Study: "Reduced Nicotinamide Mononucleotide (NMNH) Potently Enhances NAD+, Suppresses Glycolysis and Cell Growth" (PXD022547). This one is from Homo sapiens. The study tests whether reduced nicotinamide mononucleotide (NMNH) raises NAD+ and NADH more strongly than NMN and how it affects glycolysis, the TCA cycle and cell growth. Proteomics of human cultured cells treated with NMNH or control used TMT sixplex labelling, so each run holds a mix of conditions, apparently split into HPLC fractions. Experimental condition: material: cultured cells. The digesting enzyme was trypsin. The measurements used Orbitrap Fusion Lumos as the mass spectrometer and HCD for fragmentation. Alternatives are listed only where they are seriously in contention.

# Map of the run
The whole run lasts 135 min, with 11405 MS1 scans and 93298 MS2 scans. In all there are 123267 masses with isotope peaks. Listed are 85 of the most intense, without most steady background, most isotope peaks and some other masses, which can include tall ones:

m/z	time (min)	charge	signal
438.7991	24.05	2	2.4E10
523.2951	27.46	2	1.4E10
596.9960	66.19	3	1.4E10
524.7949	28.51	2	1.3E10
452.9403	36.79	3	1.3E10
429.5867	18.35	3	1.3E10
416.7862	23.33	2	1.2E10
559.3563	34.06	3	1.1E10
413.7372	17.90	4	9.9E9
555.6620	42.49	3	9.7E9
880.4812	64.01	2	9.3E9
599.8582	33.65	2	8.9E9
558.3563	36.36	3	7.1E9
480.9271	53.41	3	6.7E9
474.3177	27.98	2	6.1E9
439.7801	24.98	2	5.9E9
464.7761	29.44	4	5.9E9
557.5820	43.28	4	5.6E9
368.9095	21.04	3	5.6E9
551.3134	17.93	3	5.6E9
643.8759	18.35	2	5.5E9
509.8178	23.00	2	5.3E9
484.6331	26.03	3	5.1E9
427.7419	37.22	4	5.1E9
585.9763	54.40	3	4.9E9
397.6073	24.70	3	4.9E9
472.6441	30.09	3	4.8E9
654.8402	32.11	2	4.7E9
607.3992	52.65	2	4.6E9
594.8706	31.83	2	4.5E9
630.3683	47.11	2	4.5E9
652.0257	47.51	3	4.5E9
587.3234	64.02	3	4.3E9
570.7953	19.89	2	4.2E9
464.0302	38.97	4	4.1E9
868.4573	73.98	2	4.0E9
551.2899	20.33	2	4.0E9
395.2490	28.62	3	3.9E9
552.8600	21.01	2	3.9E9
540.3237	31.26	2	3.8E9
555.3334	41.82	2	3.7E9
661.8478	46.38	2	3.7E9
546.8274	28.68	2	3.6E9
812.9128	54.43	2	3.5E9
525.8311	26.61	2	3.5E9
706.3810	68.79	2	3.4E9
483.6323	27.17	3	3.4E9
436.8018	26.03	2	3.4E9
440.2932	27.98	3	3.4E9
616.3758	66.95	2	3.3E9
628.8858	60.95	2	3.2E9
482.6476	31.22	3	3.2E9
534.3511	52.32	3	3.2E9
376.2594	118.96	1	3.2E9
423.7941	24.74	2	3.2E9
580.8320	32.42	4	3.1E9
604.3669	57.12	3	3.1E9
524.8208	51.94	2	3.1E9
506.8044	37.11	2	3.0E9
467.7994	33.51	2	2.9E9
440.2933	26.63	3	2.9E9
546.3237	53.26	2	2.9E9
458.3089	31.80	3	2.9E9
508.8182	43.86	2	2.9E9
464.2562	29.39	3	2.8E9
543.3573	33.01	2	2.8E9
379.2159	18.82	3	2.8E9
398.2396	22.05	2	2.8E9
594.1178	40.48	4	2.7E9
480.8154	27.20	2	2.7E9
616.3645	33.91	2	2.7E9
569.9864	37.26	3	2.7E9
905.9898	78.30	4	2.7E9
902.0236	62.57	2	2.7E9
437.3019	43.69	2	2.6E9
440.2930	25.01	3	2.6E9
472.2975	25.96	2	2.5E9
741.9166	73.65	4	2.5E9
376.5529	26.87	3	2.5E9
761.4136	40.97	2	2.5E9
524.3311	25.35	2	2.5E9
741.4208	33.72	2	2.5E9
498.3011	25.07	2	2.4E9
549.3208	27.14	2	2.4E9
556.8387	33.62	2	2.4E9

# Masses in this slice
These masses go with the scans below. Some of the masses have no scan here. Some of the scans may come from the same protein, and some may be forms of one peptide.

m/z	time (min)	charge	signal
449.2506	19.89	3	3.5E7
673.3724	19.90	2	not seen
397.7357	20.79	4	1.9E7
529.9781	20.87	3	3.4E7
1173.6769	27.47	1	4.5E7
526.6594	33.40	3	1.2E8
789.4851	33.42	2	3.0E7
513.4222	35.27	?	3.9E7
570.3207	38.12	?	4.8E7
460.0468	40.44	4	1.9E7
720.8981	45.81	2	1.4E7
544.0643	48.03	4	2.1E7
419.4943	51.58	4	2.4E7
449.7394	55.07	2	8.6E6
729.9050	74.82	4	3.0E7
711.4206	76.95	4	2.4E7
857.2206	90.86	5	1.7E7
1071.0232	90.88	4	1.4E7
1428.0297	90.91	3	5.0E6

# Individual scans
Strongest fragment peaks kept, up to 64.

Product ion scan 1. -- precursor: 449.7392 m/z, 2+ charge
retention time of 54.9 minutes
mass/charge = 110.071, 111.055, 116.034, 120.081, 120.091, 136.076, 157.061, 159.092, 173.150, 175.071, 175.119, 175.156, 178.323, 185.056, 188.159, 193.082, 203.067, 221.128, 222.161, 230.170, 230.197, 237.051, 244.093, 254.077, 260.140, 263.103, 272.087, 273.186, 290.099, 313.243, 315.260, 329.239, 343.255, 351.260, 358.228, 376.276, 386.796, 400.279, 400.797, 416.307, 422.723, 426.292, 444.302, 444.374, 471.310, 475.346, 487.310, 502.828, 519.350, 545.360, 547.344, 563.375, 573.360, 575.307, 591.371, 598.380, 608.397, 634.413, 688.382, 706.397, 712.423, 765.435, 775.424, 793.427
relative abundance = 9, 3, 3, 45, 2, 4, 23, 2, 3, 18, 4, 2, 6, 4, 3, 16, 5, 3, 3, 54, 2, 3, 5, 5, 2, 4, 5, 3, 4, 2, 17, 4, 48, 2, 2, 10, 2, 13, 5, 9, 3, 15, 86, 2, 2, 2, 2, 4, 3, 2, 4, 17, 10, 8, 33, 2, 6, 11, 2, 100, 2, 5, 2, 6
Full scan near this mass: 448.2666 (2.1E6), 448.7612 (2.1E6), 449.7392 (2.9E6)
Call: unassigned

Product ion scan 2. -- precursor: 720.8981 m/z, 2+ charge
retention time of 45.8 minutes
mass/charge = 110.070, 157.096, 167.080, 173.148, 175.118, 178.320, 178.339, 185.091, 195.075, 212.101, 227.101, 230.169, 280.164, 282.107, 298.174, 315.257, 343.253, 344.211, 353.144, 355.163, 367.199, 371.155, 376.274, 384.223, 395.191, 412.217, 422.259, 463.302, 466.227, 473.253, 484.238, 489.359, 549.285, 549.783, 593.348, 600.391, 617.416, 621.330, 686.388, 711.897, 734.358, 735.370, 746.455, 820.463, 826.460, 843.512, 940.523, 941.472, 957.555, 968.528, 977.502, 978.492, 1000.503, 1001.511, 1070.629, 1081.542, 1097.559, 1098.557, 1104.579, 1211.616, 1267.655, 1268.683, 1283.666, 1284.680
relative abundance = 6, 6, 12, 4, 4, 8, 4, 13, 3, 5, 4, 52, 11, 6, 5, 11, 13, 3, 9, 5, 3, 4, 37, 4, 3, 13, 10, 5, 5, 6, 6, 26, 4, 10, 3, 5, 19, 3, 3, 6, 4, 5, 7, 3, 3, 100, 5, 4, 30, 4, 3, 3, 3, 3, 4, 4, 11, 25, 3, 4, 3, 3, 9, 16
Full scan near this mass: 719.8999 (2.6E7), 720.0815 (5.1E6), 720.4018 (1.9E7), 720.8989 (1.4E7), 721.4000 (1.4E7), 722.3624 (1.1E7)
Call: ADPSLNPEQLK[TMT6plex] (confidence 99%)
Ion assignments: y1 (376.274), y2 (489.359), y3 (617.416), y4 (746.455), y5 (843.512), y5²⁺ (422.259), y6 (957.555), y7 (1070.629), b4 (371.155), b5 (484.238), y3-NH3 (600.391), y6-NH3 (940.523), b4-H2O (353.144), b5-H2O (466.227), precursor-H2O²⁺ (711.897), int(PS-CO) (157.096), int(PS-H2O) (167.080), int(PS) (185.091), int(NP) (212.101), int(PE) (227.101), int(PSL-H2O) (280.164), int(PSL) (298.174), int(PEQ) (355.163), int(PSLN) (412.217), intact tag (230.169)

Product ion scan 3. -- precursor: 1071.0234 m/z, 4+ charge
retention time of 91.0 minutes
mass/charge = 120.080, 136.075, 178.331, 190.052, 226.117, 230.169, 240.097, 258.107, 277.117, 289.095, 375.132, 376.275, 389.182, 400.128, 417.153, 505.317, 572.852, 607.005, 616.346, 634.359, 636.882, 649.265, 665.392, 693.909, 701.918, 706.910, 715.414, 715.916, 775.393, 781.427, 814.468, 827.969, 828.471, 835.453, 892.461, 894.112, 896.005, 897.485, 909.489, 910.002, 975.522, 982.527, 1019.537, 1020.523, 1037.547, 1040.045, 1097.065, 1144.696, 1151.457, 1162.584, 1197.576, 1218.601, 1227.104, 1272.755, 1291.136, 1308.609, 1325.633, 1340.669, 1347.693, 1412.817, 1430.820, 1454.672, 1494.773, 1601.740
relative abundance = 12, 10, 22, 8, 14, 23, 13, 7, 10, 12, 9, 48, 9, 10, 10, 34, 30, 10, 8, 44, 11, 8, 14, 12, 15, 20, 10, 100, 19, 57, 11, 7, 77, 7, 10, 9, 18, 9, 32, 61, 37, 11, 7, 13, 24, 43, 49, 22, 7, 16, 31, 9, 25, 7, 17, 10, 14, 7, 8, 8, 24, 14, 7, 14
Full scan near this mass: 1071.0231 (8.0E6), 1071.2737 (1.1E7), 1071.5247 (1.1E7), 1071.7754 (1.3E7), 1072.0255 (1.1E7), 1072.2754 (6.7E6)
Call: [TMT6plex]-SLK[TMT6plex]ELDQGTPQYMENMEQVFEQC[Carbamidomethyl]QQFEEK[TMT6plex] (confidence 99%)
Ion assignments: y1 (376.275), y2 (505.317), y3 (634.359), y4 (781.427), y5 (909.489), y6 (1037.547), y7 (1197.576), y8 (1325.633), y9 (1454.672), y10 (1601.740), b6 (1144.696), b6²⁺ (572.852), b7 (1272.755), b7²⁺ (636.882), b8²⁺ (665.392), b9 (1430.820), b9²⁺ (715.916), b11²⁺ (828.471), b12²⁺ (910.002), b13²⁺ (975.522), b14²⁺ (1040.045), b15²⁺ (1097.065), b16²⁺ (1162.584), b17²⁺ (1227.104), b18²⁺ (1291.136), b19²⁺ (1340.669), y3-H2O (616.346), y5-NH3 (892.461), y6-H2O (1019.537), y6-NH3 (1020.523), y8-NH3 (1308.609), b9-H2O (1412.817), b9-H2O²⁺ (706.910), b17-NH3²⁺ (1218.601), int(PQ) (226.117), int(EQ-H2O) (240.097), int(EQ) (258.107), int(FE) (277.117), int(QC[Carbamidomethyl]) (289.095), int(MEN) (375.132), int(PQY) (389.182), int(QC[Carbamidomethyl]Q) (417.153), int(PQYME) (649.265), int(K[TMT6plex]ELD) (715.414), imm(F) (120.080), imm(Y) (136.075), intact tag (230.169)

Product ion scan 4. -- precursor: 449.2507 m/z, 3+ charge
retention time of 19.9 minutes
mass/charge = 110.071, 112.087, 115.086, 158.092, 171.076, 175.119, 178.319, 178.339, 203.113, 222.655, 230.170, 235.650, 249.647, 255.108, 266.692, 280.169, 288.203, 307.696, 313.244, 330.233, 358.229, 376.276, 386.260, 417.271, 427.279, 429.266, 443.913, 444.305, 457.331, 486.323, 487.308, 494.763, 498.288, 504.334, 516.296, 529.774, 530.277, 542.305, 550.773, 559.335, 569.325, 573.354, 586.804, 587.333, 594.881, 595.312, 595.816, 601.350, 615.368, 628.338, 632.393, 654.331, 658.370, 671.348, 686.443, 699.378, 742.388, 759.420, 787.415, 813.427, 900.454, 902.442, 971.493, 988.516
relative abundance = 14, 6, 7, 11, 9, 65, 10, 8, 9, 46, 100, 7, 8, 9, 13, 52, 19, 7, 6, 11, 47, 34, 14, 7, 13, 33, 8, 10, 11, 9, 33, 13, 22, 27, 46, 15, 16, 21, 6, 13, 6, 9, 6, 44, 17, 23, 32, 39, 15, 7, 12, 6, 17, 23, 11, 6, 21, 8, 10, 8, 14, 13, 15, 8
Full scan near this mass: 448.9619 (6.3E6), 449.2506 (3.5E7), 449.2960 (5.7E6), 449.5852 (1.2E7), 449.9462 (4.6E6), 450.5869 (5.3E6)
Call: [TMT6plex]-QASAAEDRIR (confidence 99%)
Ion assignments: y1 (175.119), y2 (288.203), y3 (444.305), y3²⁺ (222.655), y4 (559.335), y4²⁺ (280.169), y6 (759.420), y9 (988.516), y9²⁺ (494.763), b1 (358.229), b2 (429.266), b3 (516.296), b4 (587.333), b5 (658.370), b6 (787.415), b7 (902.442), b8²⁺ (529.774), y1-NH3 (158.092), y3-NH3 (427.279), y4-NH3 (542.305), y5-NH3 (671.348), y6-NH3 (742.388), y7-NH3 (813.427), y8-NH3 (900.454), y9-NH3 (971.493), b3-H2O (498.288), b4-H2O (569.325), a1 (330.233), imm(R-NH3) (112.087), intact tag (230.170), b8²⁺ M+1 (530.277)

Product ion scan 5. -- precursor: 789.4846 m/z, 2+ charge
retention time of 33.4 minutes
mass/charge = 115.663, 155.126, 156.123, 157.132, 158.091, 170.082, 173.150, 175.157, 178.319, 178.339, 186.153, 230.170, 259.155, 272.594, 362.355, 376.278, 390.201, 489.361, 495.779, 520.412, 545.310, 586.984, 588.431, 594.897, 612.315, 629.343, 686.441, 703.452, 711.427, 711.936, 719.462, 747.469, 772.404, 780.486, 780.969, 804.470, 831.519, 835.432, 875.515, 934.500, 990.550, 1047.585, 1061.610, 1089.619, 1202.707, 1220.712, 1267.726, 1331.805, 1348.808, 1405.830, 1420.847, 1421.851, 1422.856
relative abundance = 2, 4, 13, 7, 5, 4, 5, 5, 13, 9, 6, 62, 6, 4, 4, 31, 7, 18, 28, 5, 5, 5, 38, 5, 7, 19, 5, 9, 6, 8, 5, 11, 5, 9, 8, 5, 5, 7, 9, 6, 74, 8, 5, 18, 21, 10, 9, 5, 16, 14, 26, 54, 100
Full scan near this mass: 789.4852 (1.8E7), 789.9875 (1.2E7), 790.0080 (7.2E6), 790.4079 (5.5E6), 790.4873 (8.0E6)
Call: [TMT6plex]-C[Carbamidomethyl]K[TMT6plex]QDVLK[TMT6plex] (confidence 99%)
Ion assignments: y1 (376.278), y2 (489.361), y3 (588.431), y4 (703.452), y5 (831.519), y6²⁺ (594.897), b1 (390.201), b2 (747.469), b3 (875.515), b4 (990.550), b4²⁺ (495.779), b5 (1089.619), b5²⁺ (545.310), b6 (1202.707), y4-NH3 (686.441), a2 (719.462), precursor-H2O²⁺ (780.486), precursor-NH3²⁺ (780.969), intact tag (230.170)

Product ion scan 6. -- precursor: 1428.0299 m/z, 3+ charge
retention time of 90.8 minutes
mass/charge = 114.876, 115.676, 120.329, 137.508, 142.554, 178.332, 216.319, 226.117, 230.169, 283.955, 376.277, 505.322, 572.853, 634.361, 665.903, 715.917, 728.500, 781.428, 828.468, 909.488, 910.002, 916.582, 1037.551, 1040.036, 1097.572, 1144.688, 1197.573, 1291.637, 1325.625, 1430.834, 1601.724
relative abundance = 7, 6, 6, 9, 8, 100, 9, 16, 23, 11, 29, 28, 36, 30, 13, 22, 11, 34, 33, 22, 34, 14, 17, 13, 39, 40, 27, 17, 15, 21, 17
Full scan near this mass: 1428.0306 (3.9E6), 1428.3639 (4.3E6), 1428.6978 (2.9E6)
Call: [TMT6plex]-SLK[TMT6plex]ELDQGTPQYMENMEQVFEQC[Carbamidomethyl]QQFEEK[TMT6plex] with an M+1 precursor (confidence 90%); or [TMT6plex]-SLK[TMT6plex]ELDQGTPQYMEN[Deamidated]MEQVFEQC[Carbamidomethyl]QQFEEK[TMT6plex] (confidence 5%)
Ion assignments (first sequence): y1 (376.277), y2 (505.322), y3 (634.361), y4 (781.428), y5 (909.488), y6 (1037.551), y7 (1197.573), y8 (1325.625), y10 (1601.724), b4 (916.582), b6 (1144.688), b6²⁺ (572.853), b9 (1430.834), b9²⁺ (715.917), b11²⁺ (828.468), b12²⁺ (910.002), b14²⁺ (1040.036), int(PQ) (226.117), intact tag (230.169)

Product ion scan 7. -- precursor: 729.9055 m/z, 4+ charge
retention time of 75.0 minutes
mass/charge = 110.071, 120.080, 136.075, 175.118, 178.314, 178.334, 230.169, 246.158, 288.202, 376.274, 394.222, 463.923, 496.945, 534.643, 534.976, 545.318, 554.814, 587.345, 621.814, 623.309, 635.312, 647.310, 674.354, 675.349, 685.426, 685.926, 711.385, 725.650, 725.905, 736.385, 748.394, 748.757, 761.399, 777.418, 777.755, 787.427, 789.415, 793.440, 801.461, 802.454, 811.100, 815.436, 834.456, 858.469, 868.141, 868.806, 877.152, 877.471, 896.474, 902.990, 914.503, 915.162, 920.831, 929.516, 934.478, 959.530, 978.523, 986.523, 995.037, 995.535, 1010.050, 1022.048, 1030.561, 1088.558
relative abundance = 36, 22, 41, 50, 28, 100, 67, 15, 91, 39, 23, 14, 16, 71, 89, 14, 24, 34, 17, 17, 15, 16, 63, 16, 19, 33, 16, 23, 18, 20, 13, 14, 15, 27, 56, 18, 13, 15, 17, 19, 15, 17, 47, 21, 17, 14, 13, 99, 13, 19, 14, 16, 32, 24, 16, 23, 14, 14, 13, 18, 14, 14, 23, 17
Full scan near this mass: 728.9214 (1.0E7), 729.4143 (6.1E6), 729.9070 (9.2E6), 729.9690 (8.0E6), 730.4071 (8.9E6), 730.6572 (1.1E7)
Call: [TMT6plex]-SEVELAAALSDK[TMT6plex]RGLESDVAELR (confidence 99%)
Ion assignments: y1 (175.118), y2 (288.202), y5 (587.345), y7 (789.415), y10 (1088.558), y12²⁺ (801.461), y12³⁺ (534.643), b3 (545.318), b4 (674.354), b5 (787.427), b6 (858.469), b7 (929.516), b18³⁺ (777.418), b21³⁺ (877.152), precursor-NH3⁴⁺ (725.650), intact tag (230.169), y12³⁺ M+1 (534.976), precursor-NH3⁴⁺ M+1 (725.905), b18³⁺ M+1 (777.755)

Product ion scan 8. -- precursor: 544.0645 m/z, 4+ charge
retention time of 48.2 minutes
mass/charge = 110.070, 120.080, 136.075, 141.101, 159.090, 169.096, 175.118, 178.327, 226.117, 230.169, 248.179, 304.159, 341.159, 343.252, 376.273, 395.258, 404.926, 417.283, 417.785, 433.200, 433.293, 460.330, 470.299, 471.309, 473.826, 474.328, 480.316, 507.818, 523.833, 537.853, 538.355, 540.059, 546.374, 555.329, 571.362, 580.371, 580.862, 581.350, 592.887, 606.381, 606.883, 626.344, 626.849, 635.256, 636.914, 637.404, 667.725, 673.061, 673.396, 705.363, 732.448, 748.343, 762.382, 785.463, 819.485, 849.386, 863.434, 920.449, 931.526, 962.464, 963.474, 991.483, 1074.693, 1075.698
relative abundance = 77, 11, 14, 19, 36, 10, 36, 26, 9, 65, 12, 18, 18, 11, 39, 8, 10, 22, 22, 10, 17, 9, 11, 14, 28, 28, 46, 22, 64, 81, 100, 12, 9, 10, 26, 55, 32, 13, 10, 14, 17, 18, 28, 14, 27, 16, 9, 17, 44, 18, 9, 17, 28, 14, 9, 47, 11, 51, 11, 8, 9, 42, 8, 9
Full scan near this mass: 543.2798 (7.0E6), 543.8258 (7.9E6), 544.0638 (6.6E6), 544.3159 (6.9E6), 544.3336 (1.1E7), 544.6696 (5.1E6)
Call: [TMT6plex]-K[TMT6plex]VFIQHITLSDEER (confidence 99%)
Ion assignments: y1 (175.118), y2 (304.159), y3 (433.200), y5 (635.256), y6 (748.343), y7 (849.386), y8 (962.464), b3²⁺ (417.283), b4²⁺ (473.826), b5 (1074.693), b5²⁺ (537.853), b6²⁺ (606.381), imm(H) (110.070), imm(F) (120.080), intact tag (230.169), b3²⁺ M+1 (417.785), b4²⁺ M+1 (474.328), b5²⁺ M+1 (538.355), b6²⁺ M+1 (606.883), y8 M+1 (963.474), b5 M+1 (1075.698)

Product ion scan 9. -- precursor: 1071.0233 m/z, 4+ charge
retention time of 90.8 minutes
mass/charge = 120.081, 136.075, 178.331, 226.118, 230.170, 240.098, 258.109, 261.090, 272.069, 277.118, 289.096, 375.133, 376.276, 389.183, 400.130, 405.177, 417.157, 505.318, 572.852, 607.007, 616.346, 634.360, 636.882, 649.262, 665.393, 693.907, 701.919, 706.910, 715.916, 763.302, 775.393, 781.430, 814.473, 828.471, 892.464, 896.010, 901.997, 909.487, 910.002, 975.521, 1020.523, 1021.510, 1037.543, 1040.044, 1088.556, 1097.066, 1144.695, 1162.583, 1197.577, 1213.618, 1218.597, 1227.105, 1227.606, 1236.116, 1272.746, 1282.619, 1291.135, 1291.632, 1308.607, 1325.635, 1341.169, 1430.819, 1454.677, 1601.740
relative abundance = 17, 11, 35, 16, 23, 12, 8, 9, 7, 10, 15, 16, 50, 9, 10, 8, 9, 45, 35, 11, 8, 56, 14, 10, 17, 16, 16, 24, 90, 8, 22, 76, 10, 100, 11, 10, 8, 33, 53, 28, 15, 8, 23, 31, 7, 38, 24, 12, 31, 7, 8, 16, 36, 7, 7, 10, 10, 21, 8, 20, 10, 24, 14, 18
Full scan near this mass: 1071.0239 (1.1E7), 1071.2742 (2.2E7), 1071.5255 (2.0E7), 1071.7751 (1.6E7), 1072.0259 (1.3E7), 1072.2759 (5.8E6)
The same precursor as scan 3 and at about the same time. The peaks in common include scan 3's y3, y4, y5, y6, y7, y8, y9 and y10.
Call: [TMT6plex]-SLK[TMT6plex]ELDQGTPQYMENMEQVFEQC[Carbamidomethyl]QQFEEK[TMT6plex] (confidence 99%)
Ion assignments: y1 (376.276), y2 (505.318), y3 (634.360), y4 (781.430), y5 (909.487), y6 (1037.543), y7 (1197.577), y8 (1325.635), y9 (1454.677), y10 (1601.740), b6 (1144.695), b6²⁺ (572.852), b7 (1272.746), b7²⁺ (636.882), b8²⁺ (665.393), b9 (1430.819), b9²⁺ (715.916), b11²⁺ (828.471), b12²⁺ (910.002), b13²⁺ (975.521), b14²⁺ (1040.044), b15²⁺ (1097.066), b16²⁺ (1162.583), b17²⁺ (1227.105), b18²⁺ (1291.135), y3-H2O (616.346), y5-NH3 (892.464), y6-NH3 (1020.523), y8-NH3 (1308.607), b9-H2O²⁺ (706.910), b15-NH3²⁺ (1088.556), b17-NH3²⁺ (1218.597), b18-NH3²⁺ (1282.619), int(PQ) (226.118), int(EQ-H2O) (240.098), int(EQ) (258.109), int(ME) (261.090), int(FE) (277.118), int(QC[Carbamidomethyl]) (289.096), int(MEN) (375.133), int(PQY) (389.183), int(FEQ) (405.177), int(QC[Carbamidomethyl]Q) (417.157), int(PQYME) (649.262), int(PQYMEN) (763.302), imm(F) (120.081), imm(Y) (136.075), intact tag (230.170), b17²⁺ M+1 (1227.606), b18²⁺ M+1 (1291.632)

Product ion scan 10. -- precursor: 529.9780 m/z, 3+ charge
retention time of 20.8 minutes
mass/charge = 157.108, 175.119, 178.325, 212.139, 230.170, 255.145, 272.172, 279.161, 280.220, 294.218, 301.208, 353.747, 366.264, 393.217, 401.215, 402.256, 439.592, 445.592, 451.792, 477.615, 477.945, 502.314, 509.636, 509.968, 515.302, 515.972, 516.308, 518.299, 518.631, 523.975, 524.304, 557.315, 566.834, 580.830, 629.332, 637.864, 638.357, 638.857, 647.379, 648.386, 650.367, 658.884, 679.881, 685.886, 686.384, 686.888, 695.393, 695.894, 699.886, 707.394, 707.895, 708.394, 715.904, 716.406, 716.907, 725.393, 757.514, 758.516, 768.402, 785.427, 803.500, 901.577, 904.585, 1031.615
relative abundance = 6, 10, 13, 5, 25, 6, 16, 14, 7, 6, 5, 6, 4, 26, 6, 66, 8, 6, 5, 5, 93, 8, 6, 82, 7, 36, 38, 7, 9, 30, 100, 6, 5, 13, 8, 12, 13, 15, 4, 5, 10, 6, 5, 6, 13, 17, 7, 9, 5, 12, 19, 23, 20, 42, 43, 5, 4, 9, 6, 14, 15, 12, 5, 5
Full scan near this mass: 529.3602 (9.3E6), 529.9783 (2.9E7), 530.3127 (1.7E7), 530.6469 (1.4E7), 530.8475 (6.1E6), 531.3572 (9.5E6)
Call: [TMT6plex]-K[TMT6plex]TDVEERPR (confidence 99%)
Ion assignments: y1 (175.119), y2 (272.172), y4 (557.315), y4²⁺ (279.161), y6 (785.427), y6²⁺ (393.217), b1²⁺ (294.218), b3 (803.500), b3²⁺ (402.256), b4²⁺ (451.792), b5 (1031.615), b5²⁺ (516.308), b6²⁺ (580.830), b7²⁺ (658.884), y1-H2O (157.108), y2-NH3 (255.145), y6-NH3 (768.402), b7-NH3²⁺ (650.367), precursor-H2O³⁺ (523.975), precursor-NH3³⁺ (524.304), intact tag (230.170)

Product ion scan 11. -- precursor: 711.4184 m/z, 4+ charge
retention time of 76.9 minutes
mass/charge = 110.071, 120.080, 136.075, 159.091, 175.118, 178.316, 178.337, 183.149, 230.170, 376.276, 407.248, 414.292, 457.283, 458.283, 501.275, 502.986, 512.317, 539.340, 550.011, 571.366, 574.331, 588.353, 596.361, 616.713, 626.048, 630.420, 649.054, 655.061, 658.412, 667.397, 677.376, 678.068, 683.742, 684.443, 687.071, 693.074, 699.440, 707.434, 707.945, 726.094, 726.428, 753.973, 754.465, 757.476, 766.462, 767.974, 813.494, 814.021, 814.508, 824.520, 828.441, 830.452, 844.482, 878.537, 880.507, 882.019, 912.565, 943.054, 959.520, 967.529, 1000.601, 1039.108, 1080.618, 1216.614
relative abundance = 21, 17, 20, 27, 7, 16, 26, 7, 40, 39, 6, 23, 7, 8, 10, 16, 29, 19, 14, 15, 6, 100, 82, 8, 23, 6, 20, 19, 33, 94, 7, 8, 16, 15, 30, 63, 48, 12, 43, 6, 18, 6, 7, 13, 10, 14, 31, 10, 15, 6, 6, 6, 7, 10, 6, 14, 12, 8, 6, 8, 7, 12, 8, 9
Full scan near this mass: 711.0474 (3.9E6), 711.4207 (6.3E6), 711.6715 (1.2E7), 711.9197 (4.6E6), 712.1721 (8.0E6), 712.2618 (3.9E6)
Call: [TMT6plex]-EVLLEVQK[TMT6plex]HLDLSNVAGYK[TMT6plex] (confidence 99%)
Ion assignments: y1 (376.276), y2 (539.340), y3 (596.361), y4 (667.397), y5 (766.462), y6 (880.507), y7 (967.529), y8 (1080.618), b2 (458.283), b3 (571.366), b4 (684.443), b5 (813.494), b6 (912.565), b8²⁺ (699.440), b9²⁺ (767.974), b9³⁺ (512.317), b10²⁺ (824.520), b10³⁺ (550.011), b11²⁺ (882.019), b11³⁺ (588.353), b12³⁺ (626.048), b13³⁺ (655.061), b14²⁺ (1039.108), b14³⁺ (693.074), b15³⁺ (726.094), imm(H) (110.071), imm(Y) (136.075), intact tag (230.170)

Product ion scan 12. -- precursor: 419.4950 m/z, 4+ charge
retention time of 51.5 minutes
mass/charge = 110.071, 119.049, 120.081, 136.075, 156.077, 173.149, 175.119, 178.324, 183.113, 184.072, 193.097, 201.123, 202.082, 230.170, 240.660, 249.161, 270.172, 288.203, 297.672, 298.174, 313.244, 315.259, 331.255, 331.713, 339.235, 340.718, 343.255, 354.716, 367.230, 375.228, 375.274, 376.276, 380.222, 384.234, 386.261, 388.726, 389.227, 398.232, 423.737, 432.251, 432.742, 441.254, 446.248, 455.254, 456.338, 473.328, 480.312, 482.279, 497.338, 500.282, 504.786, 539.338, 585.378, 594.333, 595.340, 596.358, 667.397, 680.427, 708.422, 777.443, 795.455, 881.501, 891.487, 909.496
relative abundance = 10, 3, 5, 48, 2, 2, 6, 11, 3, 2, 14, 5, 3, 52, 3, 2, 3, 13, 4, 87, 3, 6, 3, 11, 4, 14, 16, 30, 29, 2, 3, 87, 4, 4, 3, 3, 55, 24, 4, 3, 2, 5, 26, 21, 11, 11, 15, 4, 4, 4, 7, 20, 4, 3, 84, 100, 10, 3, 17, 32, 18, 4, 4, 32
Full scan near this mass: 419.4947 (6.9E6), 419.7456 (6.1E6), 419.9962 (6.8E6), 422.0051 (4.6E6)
Relative to scan 11, the neutral mass is about 1167.69 Da lighter. Recurring here: scan 11's y1, y2, y3 and y4. Shifted by that mass, divided by the ion's charge: scan 11's b11²⁺ to 298.174 (b3²⁺ here), b14²⁺ to 455.254 (b6²⁺ here).
Call: [TMT6plex]-HLDLSNVAGYK[TMT6plex] (confidence 99%)
Ion assignments: y1 (376.276), y2 (539.338), y2²⁺ (270.172), y3 (596.358), y4 (667.397), b1 (367.230), b2 (480.312), b2²⁺ (240.660), b3 (595.340), b3²⁺ (298.174), b4 (708.422), b4²⁺ (354.716), b5 (795.455), b5²⁺ (398.232), b6 (909.496), b6²⁺ (455.254), b7²⁺ (504.786), b5-H2O (777.443), b5-H2O²⁺ (389.227), b6-H2O (891.487), b6-H2O²⁺ (446.248), a1 (339.235), a4 (680.427), a6 (881.501), int(LS-H2O) (183.113), int(SN-H2O) (184.072), int(LS) (201.123), int(SN) (202.082), imm(H) (110.071), imm(Y) (136.075), intact tag (230.170)

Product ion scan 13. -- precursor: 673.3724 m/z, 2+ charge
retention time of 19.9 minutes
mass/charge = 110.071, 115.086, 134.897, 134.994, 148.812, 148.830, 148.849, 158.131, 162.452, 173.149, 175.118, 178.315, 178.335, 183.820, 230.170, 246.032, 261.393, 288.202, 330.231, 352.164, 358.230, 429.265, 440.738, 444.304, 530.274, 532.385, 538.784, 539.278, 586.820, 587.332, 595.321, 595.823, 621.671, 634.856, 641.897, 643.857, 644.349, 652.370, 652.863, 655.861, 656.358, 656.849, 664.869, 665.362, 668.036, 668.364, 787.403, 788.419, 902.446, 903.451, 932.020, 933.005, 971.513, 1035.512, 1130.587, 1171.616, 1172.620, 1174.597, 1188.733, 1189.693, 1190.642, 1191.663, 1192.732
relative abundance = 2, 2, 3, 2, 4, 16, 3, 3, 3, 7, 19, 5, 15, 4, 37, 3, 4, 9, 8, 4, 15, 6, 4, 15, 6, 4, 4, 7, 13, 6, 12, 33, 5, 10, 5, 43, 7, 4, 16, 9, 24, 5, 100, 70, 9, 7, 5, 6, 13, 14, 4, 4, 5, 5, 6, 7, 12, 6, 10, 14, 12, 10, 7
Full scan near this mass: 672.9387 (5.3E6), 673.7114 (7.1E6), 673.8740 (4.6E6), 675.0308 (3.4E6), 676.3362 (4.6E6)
The same neutral mass as scan 4, at another charge and at about the same time. The peaks in common include scan 4's b1, b2, b4, b6, b7, y1, y2 and y3.
Call: [TMT6plex]-QASAAEDRIR (confidence 99%)
Ion assignments: y1 (175.118), y2 (288.202), y3 (444.304), b1 (358.230), b2 (429.265), b4 (587.332), b6 (787.403), b7 (902.446), b9 (1171.616), a1 (330.231), precursor-NH3²⁺ (664.869), intact tag (230.170), b7 M+1 (903.451)

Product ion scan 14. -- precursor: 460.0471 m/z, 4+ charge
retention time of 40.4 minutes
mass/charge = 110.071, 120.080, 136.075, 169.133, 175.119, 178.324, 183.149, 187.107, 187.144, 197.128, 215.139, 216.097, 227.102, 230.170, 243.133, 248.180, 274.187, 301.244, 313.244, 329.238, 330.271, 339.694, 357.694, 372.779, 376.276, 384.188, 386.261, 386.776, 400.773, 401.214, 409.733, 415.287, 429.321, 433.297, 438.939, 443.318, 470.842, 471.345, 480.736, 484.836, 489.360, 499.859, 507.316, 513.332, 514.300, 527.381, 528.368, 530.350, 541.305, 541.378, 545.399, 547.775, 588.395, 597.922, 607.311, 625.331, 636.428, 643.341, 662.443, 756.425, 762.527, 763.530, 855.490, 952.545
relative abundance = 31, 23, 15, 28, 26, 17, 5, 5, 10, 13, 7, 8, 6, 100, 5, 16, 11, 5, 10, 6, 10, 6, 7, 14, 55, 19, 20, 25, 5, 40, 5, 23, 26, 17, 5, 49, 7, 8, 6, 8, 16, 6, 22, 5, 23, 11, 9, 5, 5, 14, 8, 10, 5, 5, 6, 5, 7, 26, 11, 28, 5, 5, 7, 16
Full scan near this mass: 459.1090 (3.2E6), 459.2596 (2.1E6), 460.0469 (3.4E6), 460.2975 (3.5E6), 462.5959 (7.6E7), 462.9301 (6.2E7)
Call: IK[TMT6plex]GK[TMT6plex]PVLELPER (confidence 99%)
Ion assignments: y1 (175.119), y3 (401.214), y4 (514.300), y5 (643.341), y6 (756.425), y7 (855.490), y8 (952.545), b2 (471.345), b3 (528.368), b4²⁺ (443.318), b6²⁺ (541.378), b7²⁺ (597.922), b8²⁺ (662.443), y3-NH3 (384.188), y5-H2O (625.331), intact tag (230.170)

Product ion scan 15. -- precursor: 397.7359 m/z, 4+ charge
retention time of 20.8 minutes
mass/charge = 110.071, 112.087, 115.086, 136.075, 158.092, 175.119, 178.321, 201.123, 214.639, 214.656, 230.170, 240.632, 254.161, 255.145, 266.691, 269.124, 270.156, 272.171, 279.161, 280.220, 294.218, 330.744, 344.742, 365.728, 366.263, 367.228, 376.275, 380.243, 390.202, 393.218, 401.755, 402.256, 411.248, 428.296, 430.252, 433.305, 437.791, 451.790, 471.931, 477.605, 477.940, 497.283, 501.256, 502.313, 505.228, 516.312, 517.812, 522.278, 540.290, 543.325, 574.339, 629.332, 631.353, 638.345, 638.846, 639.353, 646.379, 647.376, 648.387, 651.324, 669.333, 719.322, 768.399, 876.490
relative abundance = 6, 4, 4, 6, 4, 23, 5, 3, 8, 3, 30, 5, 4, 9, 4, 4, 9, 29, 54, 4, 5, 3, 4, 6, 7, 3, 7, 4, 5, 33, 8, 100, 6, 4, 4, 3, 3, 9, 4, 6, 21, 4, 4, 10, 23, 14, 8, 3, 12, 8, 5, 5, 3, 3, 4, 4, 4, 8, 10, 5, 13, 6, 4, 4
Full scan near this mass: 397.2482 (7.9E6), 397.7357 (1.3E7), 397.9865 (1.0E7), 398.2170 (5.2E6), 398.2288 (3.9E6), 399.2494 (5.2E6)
The same neutral mass as scan 10, at another charge and at about the same time. The peaks in common include that scan's b1²⁺, b3²⁺, b4²⁺, b5²⁺, y1, y2, y4²⁺ and y6²⁺.
Call: [TMT6plex]-K[TMT6plex]TDVEERPR (confidence 99%)
Ion assignments: y1 (175.119), y2 (272.171), y3²⁺ (214.639), y4²⁺ (279.161), y6²⁺ (393.218), y8²⁺ (501.256), b1²⁺ (294.218), b2²⁺ (344.742), b3²⁺ (402.256), b4²⁺ (451.790), b5²⁺ (516.312), y1-NH3 (158.092), y2-H2O (254.161), y2-NH3 (255.145), y3-NH3 (411.248), y4-NH3 (540.290), y4-H2O²⁺ (270.156), y5-NH3 (669.333), y6-NH3 (768.399), imm(R-NH3) (112.087), intact tag (230.170)

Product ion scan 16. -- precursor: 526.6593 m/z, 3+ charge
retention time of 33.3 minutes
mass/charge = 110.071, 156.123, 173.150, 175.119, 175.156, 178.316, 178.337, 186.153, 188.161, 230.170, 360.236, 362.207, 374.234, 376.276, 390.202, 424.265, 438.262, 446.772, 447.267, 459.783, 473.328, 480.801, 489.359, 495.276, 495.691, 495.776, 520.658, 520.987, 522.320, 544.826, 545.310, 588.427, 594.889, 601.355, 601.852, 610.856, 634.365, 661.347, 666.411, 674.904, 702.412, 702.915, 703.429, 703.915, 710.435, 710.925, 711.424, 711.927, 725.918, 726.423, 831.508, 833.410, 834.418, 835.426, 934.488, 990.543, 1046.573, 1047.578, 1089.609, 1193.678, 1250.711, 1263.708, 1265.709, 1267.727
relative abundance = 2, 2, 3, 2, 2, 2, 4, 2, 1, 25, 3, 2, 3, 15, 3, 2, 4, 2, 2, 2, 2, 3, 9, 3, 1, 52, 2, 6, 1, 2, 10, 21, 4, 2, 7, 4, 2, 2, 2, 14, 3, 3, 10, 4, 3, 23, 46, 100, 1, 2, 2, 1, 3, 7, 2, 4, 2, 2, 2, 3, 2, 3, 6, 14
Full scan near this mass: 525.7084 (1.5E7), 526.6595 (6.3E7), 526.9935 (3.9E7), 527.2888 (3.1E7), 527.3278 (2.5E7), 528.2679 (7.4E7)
The same neutral mass as scan 5, in a different charge state and at about the same time. Shared peaks include scan 5's b4²⁺, b5, b5²⁺, y1, y2, y3, y5 and y6²⁺.
Call: [TMT6plex]-C[Carbamidomethyl]K[TMT6plex]QDVLK[TMT6plex] (confidence 99%)
Ion assignments: y1 (376.276), y2 (489.359), y3 (588.427), y5 (831.508), y6²⁺ (594.889), b1 (390.202), b2²⁺ (374.234), b3²⁺ (438.262), b4 (990.543), b4²⁺ (495.776), b5 (1089.609), b5²⁺ (545.310), b6²⁺ (601.852), a1 (362.207), precursor-H2O³⁺ (520.658), precursor-NH3³⁺ (520.987), intact tag (230.170)

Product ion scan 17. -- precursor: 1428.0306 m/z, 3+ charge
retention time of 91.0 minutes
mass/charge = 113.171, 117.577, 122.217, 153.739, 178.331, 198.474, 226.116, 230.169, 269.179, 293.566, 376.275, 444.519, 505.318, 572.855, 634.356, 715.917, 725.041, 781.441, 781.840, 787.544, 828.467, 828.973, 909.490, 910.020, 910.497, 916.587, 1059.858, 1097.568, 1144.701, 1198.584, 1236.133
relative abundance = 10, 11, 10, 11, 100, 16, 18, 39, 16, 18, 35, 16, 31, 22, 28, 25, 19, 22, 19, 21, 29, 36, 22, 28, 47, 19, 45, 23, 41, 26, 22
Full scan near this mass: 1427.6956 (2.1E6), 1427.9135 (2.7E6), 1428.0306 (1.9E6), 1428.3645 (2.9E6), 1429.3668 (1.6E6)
Call: [TMT6plex]-SLK[TMT6plex]ELDQGTPQYMENMEQVFEQC[Carbamidomethyl]QQFEEK[TMT6plex] with an M+1 precursor (confidence 85%)
Ion assignments: y1 (376.275), y2 (505.318), y3 (634.356), y4 (781.441), y5 (909.490), b3 (787.544), b4 (916.587), b6 (1144.701), b6²⁺ (572.855), b9²⁺ (715.917), b11²⁺ (828.467), intact tag (230.169), b11²⁺ M+1 (828.973), y5 M+1 (910.497)

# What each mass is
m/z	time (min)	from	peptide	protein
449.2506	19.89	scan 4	[TMT6plex]-QASAAEDRIR	LMNB2
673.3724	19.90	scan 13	[TMT6plex]-QASAAEDRIR	LMNB2
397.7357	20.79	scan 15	[TMT6plex]-K[TMT6plex]TDVEERPR	HLTF
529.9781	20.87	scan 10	[TMT6plex]-K[TMT6plex]TDVEERPR	HLTF
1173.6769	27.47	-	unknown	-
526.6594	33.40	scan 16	[TMT6plex]-C[Carbamidomethyl]K[TMT6plex]QDVLK[TMT6plex]	PACSIN2
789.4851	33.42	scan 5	[TMT6plex]-C[Carbamidomethyl]K[TMT6plex]QDVLK[TMT6plex]	PACSIN2
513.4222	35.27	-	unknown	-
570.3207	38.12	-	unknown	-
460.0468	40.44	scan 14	IK[TMT6plex]GK[TMT6plex]PVLELPER	HLTF
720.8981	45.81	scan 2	ADPSLNPEQLK[TMT6plex]	PACSIN2
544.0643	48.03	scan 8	[TMT6plex]-K[TMT6plex]VFIQHITLSDEER	HLTF
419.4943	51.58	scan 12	[TMT6plex]-HLDLSNVAGYK[TMT6plex]	PACSIN2
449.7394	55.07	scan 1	unknown	-
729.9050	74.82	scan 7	[TMT6plex]-SEVELAAALSDK[TMT6plex]RGLESDVAELR	LMNB2
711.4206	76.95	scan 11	[TMT6plex]-EVLLEVQK[TMT6plex]HLDLSNVAGYK[TMT6plex]	PACSIN2
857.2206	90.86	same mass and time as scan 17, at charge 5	[TMT6plex]-SLK[TMT6plex]ELDQGTPQYMENMEQVFEQC[Carbamidomethyl]QQFEEK[TMT6plex] with an M+1 precursor	PACSIN2
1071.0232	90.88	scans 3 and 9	[TMT6plex]-SLK[TMT6plex]ELDQGTPQYMENMEQVFEQC[Carbamidomethyl]QQFEEK[TMT6plex]	PACSIN2
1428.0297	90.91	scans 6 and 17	[TMT6plex]-SLK[TMT6plex]ELDQGTPQYMENMEQVFEQC[Carbamidomethyl]QQFEEK[TMT6plex] with an M+1 precursor	PACSIN2

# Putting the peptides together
- Scans 2, 3, 5, 6, 9, 11, 12, 16 and 17: 5 peptides of Protein kinase C and casein kinase substrate in neurons protein 2 (PACSIN2, Q9UNF0). These scans cover residues 178-188, 197-203, 211-239 and 246-264 of its 486 residues.
- Scans 4, 7 and 13: 2 peptides of Lamin-B2 (LMNB2, Q03252). These scans cover residues 159-181 and 327-336 of its 620 residues.
- Scans 8, 10, 14 and 15: 3 peptides of Helicase-like transcription factor (HLTF, Q14527). These scans cover residues 468-476 and 650-675 of its 1009 residues.